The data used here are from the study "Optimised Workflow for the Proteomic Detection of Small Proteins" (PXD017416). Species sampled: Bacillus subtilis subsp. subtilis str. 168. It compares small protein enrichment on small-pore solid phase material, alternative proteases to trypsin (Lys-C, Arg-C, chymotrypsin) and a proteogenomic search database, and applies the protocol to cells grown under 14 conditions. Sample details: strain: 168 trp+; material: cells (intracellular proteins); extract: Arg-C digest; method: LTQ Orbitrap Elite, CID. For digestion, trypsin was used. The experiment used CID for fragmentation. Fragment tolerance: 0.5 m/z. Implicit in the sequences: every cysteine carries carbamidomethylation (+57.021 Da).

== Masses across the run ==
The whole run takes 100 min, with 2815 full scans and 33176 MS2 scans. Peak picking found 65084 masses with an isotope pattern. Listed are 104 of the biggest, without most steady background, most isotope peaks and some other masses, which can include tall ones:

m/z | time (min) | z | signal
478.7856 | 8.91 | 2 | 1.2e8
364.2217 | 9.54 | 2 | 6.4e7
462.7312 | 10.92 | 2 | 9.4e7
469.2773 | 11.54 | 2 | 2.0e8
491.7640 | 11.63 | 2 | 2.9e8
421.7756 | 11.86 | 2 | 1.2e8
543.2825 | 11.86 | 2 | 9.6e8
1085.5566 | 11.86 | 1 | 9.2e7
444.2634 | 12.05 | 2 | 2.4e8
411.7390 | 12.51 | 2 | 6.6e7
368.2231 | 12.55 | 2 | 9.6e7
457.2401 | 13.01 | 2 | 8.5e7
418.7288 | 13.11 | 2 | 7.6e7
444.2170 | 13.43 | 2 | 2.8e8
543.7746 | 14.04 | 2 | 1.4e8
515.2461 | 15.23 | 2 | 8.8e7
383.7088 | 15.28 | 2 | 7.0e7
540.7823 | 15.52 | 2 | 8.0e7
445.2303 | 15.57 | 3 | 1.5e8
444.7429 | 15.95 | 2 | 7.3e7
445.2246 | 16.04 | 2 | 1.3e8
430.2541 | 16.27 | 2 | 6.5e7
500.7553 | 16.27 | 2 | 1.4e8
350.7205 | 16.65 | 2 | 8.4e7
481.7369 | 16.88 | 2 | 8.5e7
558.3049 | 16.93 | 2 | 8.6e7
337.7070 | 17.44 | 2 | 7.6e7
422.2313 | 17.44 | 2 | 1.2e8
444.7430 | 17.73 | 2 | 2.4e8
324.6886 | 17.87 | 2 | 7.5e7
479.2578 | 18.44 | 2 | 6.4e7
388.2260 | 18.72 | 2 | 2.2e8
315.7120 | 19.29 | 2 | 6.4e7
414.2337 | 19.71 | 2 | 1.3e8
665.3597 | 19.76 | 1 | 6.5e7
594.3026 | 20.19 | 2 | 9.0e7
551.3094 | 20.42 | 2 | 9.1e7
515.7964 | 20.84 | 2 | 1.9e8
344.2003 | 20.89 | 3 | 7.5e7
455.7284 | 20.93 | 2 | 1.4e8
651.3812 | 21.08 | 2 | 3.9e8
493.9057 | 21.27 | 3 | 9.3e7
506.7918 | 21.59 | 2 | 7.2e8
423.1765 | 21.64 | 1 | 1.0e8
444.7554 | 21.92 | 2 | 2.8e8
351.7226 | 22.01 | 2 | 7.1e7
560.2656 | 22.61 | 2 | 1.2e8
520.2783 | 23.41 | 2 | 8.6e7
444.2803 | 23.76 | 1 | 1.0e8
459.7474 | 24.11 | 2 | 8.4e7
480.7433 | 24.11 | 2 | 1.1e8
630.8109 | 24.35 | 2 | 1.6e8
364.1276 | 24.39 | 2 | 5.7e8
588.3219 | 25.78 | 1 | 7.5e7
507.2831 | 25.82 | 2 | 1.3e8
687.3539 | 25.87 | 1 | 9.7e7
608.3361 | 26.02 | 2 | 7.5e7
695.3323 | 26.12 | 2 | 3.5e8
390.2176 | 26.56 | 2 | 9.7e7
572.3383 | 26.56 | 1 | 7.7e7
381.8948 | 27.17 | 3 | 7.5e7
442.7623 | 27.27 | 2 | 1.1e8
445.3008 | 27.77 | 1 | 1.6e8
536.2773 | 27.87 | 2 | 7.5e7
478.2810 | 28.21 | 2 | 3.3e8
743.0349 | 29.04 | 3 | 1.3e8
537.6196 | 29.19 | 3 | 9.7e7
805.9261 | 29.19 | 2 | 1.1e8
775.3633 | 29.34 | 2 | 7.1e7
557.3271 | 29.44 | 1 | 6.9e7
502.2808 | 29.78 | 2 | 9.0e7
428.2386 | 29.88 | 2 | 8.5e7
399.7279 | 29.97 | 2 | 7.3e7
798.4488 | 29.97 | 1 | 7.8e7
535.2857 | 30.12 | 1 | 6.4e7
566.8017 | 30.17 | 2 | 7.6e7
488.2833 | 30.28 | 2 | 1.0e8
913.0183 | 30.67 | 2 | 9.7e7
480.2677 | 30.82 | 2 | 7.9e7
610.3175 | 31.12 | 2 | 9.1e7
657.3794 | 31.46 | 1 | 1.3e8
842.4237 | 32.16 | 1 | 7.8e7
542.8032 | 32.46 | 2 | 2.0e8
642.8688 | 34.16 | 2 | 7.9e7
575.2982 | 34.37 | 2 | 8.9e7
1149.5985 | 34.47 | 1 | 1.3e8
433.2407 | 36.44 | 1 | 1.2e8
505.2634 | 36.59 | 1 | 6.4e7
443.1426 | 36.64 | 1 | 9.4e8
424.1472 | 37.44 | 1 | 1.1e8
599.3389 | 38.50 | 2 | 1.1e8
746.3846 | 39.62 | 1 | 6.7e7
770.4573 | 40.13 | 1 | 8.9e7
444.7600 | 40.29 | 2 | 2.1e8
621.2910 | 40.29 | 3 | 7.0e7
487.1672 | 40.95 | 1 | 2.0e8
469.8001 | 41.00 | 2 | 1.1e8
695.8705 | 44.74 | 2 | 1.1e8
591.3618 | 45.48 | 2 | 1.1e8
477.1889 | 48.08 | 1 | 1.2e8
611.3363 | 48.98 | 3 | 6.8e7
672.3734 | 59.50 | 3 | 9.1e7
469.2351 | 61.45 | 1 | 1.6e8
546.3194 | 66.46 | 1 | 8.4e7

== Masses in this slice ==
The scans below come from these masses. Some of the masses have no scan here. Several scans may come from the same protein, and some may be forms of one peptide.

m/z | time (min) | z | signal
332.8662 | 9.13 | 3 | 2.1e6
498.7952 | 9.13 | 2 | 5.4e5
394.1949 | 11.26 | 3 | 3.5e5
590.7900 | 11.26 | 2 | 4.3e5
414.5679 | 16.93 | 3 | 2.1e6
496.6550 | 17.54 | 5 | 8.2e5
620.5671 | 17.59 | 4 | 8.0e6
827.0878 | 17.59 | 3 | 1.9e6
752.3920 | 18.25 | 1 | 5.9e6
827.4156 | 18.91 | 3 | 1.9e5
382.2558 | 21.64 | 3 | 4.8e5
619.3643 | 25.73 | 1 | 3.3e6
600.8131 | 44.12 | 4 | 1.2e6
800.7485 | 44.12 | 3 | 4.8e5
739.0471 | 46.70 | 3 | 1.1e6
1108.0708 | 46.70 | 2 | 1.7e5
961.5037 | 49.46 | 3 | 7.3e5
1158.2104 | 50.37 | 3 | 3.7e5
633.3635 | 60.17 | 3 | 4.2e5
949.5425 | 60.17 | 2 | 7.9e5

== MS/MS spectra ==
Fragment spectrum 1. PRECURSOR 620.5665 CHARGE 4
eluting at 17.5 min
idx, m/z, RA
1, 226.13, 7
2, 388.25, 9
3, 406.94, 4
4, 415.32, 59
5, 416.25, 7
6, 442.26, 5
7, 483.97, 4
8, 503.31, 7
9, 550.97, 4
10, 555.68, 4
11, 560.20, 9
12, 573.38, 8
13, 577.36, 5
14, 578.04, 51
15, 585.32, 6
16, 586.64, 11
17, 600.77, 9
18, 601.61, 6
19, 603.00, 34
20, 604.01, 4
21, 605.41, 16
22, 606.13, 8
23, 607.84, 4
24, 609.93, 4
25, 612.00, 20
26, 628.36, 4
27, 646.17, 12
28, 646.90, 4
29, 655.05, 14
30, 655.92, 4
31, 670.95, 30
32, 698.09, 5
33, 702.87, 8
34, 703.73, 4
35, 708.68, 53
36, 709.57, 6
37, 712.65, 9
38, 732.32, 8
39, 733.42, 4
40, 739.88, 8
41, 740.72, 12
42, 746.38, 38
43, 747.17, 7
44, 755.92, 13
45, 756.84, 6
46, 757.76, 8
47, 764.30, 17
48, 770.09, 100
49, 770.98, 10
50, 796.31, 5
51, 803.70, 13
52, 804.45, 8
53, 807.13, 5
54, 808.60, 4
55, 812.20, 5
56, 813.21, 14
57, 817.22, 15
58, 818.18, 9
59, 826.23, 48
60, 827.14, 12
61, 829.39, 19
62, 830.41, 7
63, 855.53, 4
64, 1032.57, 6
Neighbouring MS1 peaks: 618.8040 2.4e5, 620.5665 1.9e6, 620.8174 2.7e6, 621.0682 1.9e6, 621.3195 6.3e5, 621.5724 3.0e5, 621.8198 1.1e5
Fragment matches: 388.25 [y3], 503.31 [y4], 732.32 [y6], 829.39 [y7], 415.32 [y7++], 655.05 [y11++], 712.65 [y12++], 755.92 [y13++], 813.21 [y14++], 670.95 [y17+++], 708.68 [y18+++], 746.38 [y19+++], 770.09 [y20+++], 855.53 [b8], 586.64 [b11++], 826.23 [b15++], 226.13 [b3-H2O], 817.22 [b15-H2O++], 733.42 [y6 M+1], 830.41 [y7 M+1]
Best match: ATALLKEKNSDQTIHPNDDVNR (confidence 99%)

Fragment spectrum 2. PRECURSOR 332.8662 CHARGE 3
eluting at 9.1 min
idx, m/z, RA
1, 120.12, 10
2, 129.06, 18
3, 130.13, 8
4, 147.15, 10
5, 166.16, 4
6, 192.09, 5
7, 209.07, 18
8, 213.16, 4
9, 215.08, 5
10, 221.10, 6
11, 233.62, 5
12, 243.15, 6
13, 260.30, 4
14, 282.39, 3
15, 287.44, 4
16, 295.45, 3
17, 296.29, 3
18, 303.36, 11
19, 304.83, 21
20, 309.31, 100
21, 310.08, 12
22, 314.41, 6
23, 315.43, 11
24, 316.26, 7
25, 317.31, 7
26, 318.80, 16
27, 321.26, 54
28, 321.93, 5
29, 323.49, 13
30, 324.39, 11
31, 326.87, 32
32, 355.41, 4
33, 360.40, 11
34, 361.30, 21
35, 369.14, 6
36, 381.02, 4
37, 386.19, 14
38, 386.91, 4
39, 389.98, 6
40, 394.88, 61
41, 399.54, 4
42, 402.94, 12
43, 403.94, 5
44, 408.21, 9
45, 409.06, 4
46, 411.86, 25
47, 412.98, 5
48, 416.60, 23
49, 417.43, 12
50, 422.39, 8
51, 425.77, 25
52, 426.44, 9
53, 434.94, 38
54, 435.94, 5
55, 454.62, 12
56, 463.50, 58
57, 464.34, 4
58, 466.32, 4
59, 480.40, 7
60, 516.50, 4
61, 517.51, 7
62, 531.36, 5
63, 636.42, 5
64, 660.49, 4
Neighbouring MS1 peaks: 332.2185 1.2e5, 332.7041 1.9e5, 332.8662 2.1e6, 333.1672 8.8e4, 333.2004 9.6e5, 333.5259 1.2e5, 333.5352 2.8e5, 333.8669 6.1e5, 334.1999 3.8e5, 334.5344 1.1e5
Fragment matches: 147.15 [y1], 260.30 [y2], 361.30 [y3], 531.36 [y5], 660.49 [y6], 394.88 [y7++], 463.50 [y8++], 209.07 [b2], 466.32 [b4], 636.42 [b6], 318.80 [b6++], 425.77 [b8++], 129.06 [y1-H2O], 360.40 [b7-H2O++], 309.31 [a3 or y8+++], 326.87 [precursor-H2O+++]
Best match: AHKEGLTLK (confidence 99%)

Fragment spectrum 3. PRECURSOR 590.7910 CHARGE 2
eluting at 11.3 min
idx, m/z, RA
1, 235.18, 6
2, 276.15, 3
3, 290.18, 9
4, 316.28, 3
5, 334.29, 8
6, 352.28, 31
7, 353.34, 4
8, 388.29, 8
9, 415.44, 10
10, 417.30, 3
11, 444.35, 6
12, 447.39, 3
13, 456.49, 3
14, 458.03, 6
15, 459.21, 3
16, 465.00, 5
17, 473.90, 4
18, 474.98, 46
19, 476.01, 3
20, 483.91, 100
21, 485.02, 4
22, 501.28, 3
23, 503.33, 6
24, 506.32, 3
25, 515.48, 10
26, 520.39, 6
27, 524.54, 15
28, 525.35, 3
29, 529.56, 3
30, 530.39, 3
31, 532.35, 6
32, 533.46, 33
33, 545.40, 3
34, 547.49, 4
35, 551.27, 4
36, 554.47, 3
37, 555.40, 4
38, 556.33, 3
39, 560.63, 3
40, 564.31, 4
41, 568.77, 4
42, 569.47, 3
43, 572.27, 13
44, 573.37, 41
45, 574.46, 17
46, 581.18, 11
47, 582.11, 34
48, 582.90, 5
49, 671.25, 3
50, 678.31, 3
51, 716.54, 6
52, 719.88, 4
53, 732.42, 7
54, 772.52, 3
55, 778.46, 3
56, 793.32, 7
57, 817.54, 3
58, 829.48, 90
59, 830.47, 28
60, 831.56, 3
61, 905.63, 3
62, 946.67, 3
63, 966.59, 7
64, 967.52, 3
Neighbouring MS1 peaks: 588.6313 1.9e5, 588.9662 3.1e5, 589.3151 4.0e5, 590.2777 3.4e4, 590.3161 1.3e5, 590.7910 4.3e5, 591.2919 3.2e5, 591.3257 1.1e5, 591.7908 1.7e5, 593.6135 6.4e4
Relative to scan 1, the neutral mass is about 1298.67 Da lighter. Shared peaks include scan 1's y3, y4, y6, y7 and y7++.
Fragment matches: 388.29 [y3], 503.33 [y4], 732.42 [y6], 829.48 [y7], 415.44 [y7++], 966.59 [y8], 483.91 [y8++], 352.28 [b3], 678.31 [b6], 793.32 [b7], 474.98 [y8-H2O++], 334.29 [b3-H2O], 545.40 [b5-H2O], 582.11 [precursor-H2O++], 353.34 [b3 M+1], 830.47 [y7 M+1], 967.52 [y8 M+1]
Best match: TIHPNDDVNR (confidence 98%)

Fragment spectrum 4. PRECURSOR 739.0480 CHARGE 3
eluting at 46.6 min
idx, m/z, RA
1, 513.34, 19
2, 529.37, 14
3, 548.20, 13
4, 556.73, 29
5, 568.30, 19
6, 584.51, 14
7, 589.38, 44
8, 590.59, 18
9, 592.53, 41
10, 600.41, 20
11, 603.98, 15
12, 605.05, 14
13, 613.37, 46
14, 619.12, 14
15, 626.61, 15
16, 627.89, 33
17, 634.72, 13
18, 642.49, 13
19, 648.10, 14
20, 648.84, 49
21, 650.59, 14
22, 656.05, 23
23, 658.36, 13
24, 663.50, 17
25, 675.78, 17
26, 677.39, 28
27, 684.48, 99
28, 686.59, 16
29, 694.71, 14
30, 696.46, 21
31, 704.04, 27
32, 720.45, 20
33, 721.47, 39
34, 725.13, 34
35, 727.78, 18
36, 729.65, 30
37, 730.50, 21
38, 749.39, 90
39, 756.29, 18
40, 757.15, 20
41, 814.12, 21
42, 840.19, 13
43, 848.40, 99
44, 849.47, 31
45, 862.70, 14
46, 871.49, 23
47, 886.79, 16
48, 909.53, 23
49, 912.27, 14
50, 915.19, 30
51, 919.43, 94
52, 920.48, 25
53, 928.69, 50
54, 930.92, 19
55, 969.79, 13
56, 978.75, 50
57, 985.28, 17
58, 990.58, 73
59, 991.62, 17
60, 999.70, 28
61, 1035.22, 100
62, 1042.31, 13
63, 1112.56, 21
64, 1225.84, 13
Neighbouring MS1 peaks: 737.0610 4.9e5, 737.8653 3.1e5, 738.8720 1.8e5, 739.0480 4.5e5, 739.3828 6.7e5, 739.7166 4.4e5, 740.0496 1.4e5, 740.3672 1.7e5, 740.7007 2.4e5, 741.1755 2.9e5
Fragment matches: 589.38 [y5], 749.39 [y6], 848.40 [y7], 919.43 [y8], 990.58 [y9], 909.53 [y17++], 513.34 [b5], 584.51 [b6], 1112.56 [b11], 556.73 [b11++], 1225.84 [b12], 613.37 [b12++], 648.84 [b13++], 684.48 [b14++], 814.12 [b16++], 871.49 [b17++], 978.75 [b19++], 1035.22 [b20++], 849.47 [y7 M+1], 920.48 [y8 M+1], 991.62 [y9 M+1]
Best match: LGNLDAEKAEAIAAVCDDVLK (confidence 99%)

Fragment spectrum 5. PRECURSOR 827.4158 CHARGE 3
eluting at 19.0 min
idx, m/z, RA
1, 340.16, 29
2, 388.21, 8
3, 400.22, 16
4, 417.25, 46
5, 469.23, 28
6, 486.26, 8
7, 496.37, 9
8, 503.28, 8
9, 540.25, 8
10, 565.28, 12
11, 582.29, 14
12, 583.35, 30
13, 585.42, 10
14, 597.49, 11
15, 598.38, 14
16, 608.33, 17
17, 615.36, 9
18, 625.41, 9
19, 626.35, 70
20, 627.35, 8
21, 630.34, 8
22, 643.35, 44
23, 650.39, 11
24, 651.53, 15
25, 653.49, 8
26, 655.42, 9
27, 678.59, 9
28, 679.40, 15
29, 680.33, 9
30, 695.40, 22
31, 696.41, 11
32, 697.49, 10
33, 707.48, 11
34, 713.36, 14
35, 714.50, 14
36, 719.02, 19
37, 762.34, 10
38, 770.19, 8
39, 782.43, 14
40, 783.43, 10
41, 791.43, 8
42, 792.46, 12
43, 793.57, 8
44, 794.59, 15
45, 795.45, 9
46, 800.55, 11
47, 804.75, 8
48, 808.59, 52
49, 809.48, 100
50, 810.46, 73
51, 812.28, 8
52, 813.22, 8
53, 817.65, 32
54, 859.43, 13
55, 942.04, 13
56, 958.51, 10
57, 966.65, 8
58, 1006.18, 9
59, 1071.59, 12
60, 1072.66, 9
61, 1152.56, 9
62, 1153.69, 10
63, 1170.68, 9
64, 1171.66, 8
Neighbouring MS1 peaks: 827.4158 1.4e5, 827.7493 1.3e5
Relative to scan 1, the neutral mass is about 0.99 Da heavier. The peaks in common include scan 1's y3, y4 and y11++.
Fragment matches: 388.21 [y3], 503.28 [y4], 540.25 [y9++], 655.42 [y11++], 942.04 [y16++], 1006.18 [y17++], 598.38 [b6], 486.26 [y4-NH3], 812.28 [y7-NH3], 817.65 [b15-H2O++], 1153.69 [b21++ or b11-H2O]
Best match: ATALLKEKNSDQ(deam)TIHPNDDVNR (confidence 55%) / ATALLKEKNSDQTIHPN(deam)DDVNR (confidence 5%)
The doubt is over which residue is modified.

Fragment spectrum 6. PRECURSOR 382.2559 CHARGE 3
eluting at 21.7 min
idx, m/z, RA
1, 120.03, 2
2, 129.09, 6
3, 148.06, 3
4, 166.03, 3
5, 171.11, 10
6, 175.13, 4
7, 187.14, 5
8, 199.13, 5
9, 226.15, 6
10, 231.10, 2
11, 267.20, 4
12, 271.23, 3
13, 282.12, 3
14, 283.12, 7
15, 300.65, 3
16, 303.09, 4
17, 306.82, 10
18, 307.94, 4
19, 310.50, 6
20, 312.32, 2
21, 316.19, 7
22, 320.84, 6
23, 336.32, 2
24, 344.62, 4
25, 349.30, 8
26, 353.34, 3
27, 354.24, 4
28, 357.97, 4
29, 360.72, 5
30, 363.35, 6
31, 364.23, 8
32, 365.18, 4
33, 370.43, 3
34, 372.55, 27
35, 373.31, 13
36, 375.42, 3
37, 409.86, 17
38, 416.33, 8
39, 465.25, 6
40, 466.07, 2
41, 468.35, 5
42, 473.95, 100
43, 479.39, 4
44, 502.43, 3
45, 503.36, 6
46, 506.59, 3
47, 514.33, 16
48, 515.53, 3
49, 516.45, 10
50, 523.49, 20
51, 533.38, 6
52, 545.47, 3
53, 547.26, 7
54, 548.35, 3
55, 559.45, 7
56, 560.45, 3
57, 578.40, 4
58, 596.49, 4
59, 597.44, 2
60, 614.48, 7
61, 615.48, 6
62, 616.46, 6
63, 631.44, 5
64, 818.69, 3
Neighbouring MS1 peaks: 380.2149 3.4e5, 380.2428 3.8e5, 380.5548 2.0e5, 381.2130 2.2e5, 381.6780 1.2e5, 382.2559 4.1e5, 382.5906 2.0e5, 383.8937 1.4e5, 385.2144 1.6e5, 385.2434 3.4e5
Fragment matches: 175.13 [y1], 303.09 [y2], 416.33 [y3], 409.86 [y7++], 473.95 [y8++], 523.49 [y9++], 349.30 [y9+++], 199.13 [b2], 545.47 [b5], 171.11 [a2], 120.03 [imm. F]
Best match: VVKAFAILKR (confidence 99%)

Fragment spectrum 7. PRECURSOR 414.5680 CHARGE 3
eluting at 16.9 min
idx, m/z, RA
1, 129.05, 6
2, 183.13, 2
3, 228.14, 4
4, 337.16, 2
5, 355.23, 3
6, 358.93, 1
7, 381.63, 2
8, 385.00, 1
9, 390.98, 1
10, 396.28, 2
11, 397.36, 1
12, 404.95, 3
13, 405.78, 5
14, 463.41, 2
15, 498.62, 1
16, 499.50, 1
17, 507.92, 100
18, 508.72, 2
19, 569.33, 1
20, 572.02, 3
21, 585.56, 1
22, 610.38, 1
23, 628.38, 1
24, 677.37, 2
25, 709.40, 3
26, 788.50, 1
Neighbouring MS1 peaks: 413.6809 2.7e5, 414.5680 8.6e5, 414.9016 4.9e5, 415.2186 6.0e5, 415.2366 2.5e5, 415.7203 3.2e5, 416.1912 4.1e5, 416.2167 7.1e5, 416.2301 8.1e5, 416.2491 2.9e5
Fragment matches: 337.16 [y6++], 788.50 [y7], 507.92 [y9++], 572.02 [y10++], 228.14 [b2], 569.33 [b5]
Best match: VKPEDMVKPKA (confidence 85%)

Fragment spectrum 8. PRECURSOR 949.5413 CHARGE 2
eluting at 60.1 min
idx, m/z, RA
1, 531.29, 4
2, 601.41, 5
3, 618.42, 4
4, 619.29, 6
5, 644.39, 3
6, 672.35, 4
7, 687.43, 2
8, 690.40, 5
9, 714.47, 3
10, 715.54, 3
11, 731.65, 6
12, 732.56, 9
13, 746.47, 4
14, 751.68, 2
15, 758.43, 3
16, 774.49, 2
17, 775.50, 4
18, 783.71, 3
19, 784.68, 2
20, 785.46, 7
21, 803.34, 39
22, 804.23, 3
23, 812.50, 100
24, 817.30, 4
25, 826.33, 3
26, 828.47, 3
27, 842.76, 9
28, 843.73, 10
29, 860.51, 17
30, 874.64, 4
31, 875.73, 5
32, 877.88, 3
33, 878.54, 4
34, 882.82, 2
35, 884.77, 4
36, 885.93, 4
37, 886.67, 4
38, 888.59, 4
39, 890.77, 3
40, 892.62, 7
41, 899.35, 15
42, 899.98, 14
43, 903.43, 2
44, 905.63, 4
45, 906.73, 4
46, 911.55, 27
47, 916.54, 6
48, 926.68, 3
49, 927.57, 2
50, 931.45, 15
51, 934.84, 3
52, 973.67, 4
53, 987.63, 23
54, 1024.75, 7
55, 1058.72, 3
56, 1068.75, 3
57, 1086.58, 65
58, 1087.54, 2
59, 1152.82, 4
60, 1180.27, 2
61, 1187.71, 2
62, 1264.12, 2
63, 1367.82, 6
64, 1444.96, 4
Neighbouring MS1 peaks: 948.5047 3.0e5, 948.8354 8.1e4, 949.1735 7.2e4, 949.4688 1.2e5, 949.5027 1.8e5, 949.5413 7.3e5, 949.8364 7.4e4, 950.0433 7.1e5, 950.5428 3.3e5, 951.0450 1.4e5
Fragment matches: 531.29 [y4], 644.39 [y5], 812.50 [y7], 911.55 [y8], 746.47 [b7], 874.64 [b8], 987.63 [b9], 1086.58 [b10], 1367.82 [b13], 1087.54 [b10 M+1]
Best match: AVLAVYEQLVPALDQLR (confidence 99%)

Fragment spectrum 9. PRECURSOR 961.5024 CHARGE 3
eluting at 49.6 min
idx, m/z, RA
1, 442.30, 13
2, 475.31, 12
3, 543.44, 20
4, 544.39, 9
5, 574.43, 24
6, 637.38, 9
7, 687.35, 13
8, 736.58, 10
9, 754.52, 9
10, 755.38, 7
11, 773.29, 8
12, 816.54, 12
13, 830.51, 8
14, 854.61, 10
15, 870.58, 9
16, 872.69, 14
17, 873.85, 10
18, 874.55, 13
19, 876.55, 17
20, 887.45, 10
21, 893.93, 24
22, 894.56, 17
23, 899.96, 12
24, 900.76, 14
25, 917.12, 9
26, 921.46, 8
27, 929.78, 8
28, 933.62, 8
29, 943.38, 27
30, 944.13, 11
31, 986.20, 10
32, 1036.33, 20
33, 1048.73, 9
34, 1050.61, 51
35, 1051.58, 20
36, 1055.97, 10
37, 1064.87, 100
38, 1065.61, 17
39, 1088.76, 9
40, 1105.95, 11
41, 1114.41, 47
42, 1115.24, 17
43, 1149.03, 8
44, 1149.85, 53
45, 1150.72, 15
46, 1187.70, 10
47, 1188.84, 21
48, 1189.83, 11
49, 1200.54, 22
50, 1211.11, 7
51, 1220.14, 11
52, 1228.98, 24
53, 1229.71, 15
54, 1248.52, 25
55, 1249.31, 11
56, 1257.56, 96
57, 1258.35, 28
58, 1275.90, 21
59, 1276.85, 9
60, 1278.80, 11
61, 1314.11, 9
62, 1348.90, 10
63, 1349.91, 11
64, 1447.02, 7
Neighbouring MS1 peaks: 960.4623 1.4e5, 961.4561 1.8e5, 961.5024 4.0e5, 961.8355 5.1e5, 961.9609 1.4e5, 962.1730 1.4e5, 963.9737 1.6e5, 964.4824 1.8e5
Fragment matches: 986.20 [y18++], 1064.87 [y20++], 1114.41 [y21++], 1149.85 [y22++], 1200.54 [y23++], 1228.98 [y24++], 1257.56 [y25++], 1314.11 [y26++], 1349.91 [y27++], 754.52 [b9], 816.54 [b18++], 637.38 [b8-H2O]
Best match: ALAIGGTAVGTGIN(deam)AHPEFGELVSEEITK (confidence 45%)

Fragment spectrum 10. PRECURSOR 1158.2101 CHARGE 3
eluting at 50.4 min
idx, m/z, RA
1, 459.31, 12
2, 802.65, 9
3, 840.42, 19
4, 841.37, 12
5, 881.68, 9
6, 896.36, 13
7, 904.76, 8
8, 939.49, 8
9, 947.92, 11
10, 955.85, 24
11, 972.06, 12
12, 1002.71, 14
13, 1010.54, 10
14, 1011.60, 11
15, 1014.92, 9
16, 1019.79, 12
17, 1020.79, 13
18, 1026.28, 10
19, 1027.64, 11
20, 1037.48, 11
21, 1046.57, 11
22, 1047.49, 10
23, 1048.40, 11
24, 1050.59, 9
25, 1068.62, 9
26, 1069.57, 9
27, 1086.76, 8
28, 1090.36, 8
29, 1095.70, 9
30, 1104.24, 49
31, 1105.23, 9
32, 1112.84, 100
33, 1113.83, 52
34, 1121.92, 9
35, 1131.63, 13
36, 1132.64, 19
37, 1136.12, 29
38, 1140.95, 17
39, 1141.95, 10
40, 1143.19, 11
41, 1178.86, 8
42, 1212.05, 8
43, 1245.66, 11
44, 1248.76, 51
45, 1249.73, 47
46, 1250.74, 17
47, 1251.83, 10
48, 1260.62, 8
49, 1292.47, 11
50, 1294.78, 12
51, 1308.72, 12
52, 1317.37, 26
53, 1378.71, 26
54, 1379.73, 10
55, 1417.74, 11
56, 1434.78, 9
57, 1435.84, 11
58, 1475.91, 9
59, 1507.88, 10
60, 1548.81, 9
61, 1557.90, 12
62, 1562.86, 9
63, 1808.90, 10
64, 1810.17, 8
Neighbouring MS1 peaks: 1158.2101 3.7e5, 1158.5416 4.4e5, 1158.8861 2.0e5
Fragment matches: 459.31 [y4], 802.65 [y7], 1292.47 [y11], 955.85 [y18++], 1112.84 [y20++], 1212.05 [y22++], 1317.37 [y24++], 840.42 [b7], 1050.59 [b9], 1248.76 [b11], 1434.78 [b12], 904.76 [b16++], 1104.24 [y20-H2O++], 1131.63 [b10-H2O], 1132.64 [b10-NH3], 1417.74 [b12-NH3], 1507.88 [b27++ or y13], 1562.86 [b13 or y28++], 841.37 [b7 M+1], 1249.73 [b11 M+1]
Best match: GKYDDNFPLVVWQTGSGTQSNMNMN(deam)EVVANR (confidence 50%) / GKYDDNFPLVVWQTGSGTQSNMN(deam)MNEVVANR (confidence 15%) / GKYDDNFPLVVWQTGSGTQSN(deam)MNMNEVVANR (confidence 15%)
The doubt is over which residue is modified.

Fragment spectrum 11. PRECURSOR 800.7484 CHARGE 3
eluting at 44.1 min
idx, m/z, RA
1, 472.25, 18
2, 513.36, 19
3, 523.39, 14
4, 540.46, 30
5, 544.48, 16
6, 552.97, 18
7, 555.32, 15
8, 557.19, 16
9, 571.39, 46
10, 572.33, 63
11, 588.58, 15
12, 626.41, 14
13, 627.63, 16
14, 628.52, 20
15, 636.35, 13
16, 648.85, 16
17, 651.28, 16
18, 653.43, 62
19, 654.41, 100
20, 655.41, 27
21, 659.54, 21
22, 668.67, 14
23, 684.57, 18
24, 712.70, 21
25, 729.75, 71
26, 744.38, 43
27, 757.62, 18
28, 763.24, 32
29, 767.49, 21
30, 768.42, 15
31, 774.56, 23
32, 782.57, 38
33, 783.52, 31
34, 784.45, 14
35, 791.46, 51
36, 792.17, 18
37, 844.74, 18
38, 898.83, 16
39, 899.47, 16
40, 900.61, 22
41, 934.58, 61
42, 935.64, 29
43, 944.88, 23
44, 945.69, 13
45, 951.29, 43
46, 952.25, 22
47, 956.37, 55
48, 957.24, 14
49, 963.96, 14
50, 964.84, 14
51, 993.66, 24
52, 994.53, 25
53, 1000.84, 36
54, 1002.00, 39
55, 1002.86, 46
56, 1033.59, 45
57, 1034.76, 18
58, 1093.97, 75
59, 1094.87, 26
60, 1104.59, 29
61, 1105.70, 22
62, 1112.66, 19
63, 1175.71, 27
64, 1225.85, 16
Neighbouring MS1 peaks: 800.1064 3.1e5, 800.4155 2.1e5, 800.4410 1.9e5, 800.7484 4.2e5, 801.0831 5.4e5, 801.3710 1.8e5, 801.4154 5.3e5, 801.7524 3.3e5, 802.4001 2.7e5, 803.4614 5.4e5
Against scan 4, this peptide measures about 185.10 Da heavier. Shared peaks include scan 4's b5, b11, b11++, b12, b13++ and b14++. Shifted by that mass: that scan's y5 to 774.56 (y7 here), y6 to 934.58 (y8 here), y7 to 1033.59 (y9 here), y8 to 1104.59 (y10 here), y9 to 1175.71 (y11 here).
Fragment matches: 544.48 [y5], 659.54 [y6], 774.56 [y7], 934.58 [y8], 1033.59 [y9], 1104.59 [y10], 552.97 [y10++], 1175.71 [y11], 588.58 [y11++], 844.74 [y16++], 944.88 [y18++], 1002.00 [y19++], 668.67 [y19+++], 744.38 [y21+++], 763.24 [y22+++], 513.36 [b5], 1112.66 [b11], 557.19 [b11++], 1225.85 [b12], 648.85 [b13++], 684.57 [b14++], 935.64 [y8 M+1], 1034.76 [y9 M+1], 1105.70 [y10 M+1]
Best match: LGNLDAEKAEAIAAVCDDVLKGK (confidence 99%)

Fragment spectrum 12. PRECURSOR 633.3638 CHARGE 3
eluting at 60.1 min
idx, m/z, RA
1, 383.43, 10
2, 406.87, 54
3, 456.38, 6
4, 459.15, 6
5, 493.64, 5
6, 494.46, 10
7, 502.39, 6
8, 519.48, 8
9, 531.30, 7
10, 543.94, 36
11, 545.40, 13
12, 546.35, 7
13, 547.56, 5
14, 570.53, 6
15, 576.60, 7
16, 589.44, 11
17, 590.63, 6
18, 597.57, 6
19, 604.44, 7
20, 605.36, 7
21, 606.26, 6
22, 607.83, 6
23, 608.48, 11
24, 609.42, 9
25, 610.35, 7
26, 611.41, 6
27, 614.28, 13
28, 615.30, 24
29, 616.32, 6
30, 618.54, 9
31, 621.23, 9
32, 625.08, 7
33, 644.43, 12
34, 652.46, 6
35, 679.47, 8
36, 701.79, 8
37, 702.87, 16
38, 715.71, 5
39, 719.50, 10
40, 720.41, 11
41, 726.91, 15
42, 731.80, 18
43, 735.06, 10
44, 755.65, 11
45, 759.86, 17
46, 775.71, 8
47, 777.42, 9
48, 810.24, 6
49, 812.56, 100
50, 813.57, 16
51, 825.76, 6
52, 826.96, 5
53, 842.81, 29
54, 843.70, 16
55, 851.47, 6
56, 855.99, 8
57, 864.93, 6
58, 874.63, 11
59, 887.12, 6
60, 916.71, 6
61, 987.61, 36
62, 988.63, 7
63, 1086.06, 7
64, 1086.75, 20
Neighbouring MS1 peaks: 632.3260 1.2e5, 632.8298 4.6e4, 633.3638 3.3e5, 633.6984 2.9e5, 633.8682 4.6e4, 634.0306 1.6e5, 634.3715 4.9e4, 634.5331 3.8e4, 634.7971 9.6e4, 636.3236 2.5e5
The same neutral mass as scan 8, in a different charge state and at about the same time. Shared peaks include that scan's b8, b9, b10, y4, y5 and y7.
Fragment matches: 531.30 [y4], 644.43 [y5], 812.56 [y7], 406.87 [y7++], 456.38 [y8++], 874.63 [b8], 987.61 [b9], 494.46 [b9++], 1086.75 [b10], 543.94 [b10++], 589.44 [a6], 813.57 [y7 M+1], 988.63 [b9 M+1]
Best match: AVLAVYEQLVPALDQLR (confidence 99%)

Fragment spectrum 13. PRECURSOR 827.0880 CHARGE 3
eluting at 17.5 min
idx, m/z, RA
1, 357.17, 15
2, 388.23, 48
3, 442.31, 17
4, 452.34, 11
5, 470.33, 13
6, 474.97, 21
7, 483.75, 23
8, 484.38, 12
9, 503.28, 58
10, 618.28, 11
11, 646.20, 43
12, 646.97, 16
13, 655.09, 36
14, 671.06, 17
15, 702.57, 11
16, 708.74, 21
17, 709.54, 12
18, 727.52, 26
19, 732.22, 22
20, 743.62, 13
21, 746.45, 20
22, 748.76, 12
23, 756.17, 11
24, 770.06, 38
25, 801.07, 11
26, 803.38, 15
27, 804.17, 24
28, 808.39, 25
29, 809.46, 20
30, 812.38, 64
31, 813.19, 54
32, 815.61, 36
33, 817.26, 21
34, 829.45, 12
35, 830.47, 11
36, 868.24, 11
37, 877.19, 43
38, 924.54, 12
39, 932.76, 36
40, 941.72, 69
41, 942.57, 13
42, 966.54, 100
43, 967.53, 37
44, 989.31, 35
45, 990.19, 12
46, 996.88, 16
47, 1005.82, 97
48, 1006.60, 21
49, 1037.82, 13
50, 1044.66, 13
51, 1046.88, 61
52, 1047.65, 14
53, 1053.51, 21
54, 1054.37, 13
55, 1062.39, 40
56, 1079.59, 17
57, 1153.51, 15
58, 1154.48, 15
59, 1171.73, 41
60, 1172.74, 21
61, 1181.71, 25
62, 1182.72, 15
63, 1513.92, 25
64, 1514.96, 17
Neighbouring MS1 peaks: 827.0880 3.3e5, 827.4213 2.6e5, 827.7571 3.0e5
Same neutral mass as scan 1, in a different charge state and at about the same time. The peaks in common include that scan's y4, y7, y11++, y13++, y17+++, y18+++, y19+++ and y20+++.
Fragment matches: 388.23 [y3], 503.28 [y4], 618.28 [y5], 829.45 [y7], 966.54 [y8], 483.75 [y8++], 1079.59 [y9], 655.09 [y11++], 756.17 [y13++], 877.19 [y15++], 941.72 [y16++], 1005.82 [y17++], 671.06 [y17+++], 1062.39 [y18++], 708.74 [y18+++], 746.45 [y19+++], 1154.48 [y20++], 770.06 [y20+++], 357.17 [b4], 470.33 [b5], 727.52 [b7], 1171.73 [b11], 1513.92 [b14], 989.31 [b18++], 1046.88 [b19++], 452.34 [b5-H2O], 1037.82 [b19-H2O++], 812.38 [y7-NH3 or y14++], 967.53 [y8 M+1], 1172.74 [b11 M+1], 1514.96 [b14 M+1]
Best match: ATALLKEKNSDQTIHPNDDVNR (confidence 99%)

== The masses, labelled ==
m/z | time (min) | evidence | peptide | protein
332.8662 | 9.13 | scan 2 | AHKEGLTLK | fumC
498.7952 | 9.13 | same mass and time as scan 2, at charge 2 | AHKEGLTLK | fumC
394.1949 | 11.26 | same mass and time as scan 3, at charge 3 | TIHPNDDVNR | fumC
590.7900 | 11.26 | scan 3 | TIHPNDDVNR | fumC
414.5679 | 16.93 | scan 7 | VKPEDMVKPKA | fumC
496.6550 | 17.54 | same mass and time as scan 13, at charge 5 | ATALLKEKNSDQTIHPNDDVNR | fumC
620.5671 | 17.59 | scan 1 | ATALLKEKNSDQTIHPNDDVNR | fumC
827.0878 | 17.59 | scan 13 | ATALLKEKNSDQTIHPNDDVNR | fumC
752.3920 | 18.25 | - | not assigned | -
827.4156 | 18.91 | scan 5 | ATALLKEKNSDQ(deam)TIHPNDDVNR (uncertain) | fumC, if the peptide is right
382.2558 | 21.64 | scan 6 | VVKAFAILKR | fumC
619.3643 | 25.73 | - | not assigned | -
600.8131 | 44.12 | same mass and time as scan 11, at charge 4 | LGNLDAEKAEAIAAVCDDVLKGK | fumC
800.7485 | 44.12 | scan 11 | LGNLDAEKAEAIAAVCDDVLKGK | fumC
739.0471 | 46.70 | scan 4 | LGNLDAEKAEAIAAVCDDVLK | fumC
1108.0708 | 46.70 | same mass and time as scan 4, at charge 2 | LGNLDAEKAEAIAAVCDDVLK | fumC
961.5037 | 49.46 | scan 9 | ALAIGGTAVGTGIN(deam)AHPEFGELVSEEITK (only a guess) | fumC, if the peptide is right
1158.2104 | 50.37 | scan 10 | GKYDDNFPLVVWQTGSGTQSNMNMN(deam)EVVANR (only a guess) | fumC, if the peptide is right
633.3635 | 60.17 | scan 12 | AVLAVYEQLVPALDQLR | fumC
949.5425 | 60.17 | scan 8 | AVLAVYEQLVPALDQLR | fumC

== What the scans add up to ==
- Scans 1, 2, 3, 4, 6, 7, 8, 11, 12 and 13: 8 peptides of Fumarate hydratase class II (fumC, P07343). These scans cover residues 43-52, 61-83, 113-134, 150-166, 426-434 and 452-462 of its 462 residues. Scans 5, 9 and 10 may belong here too.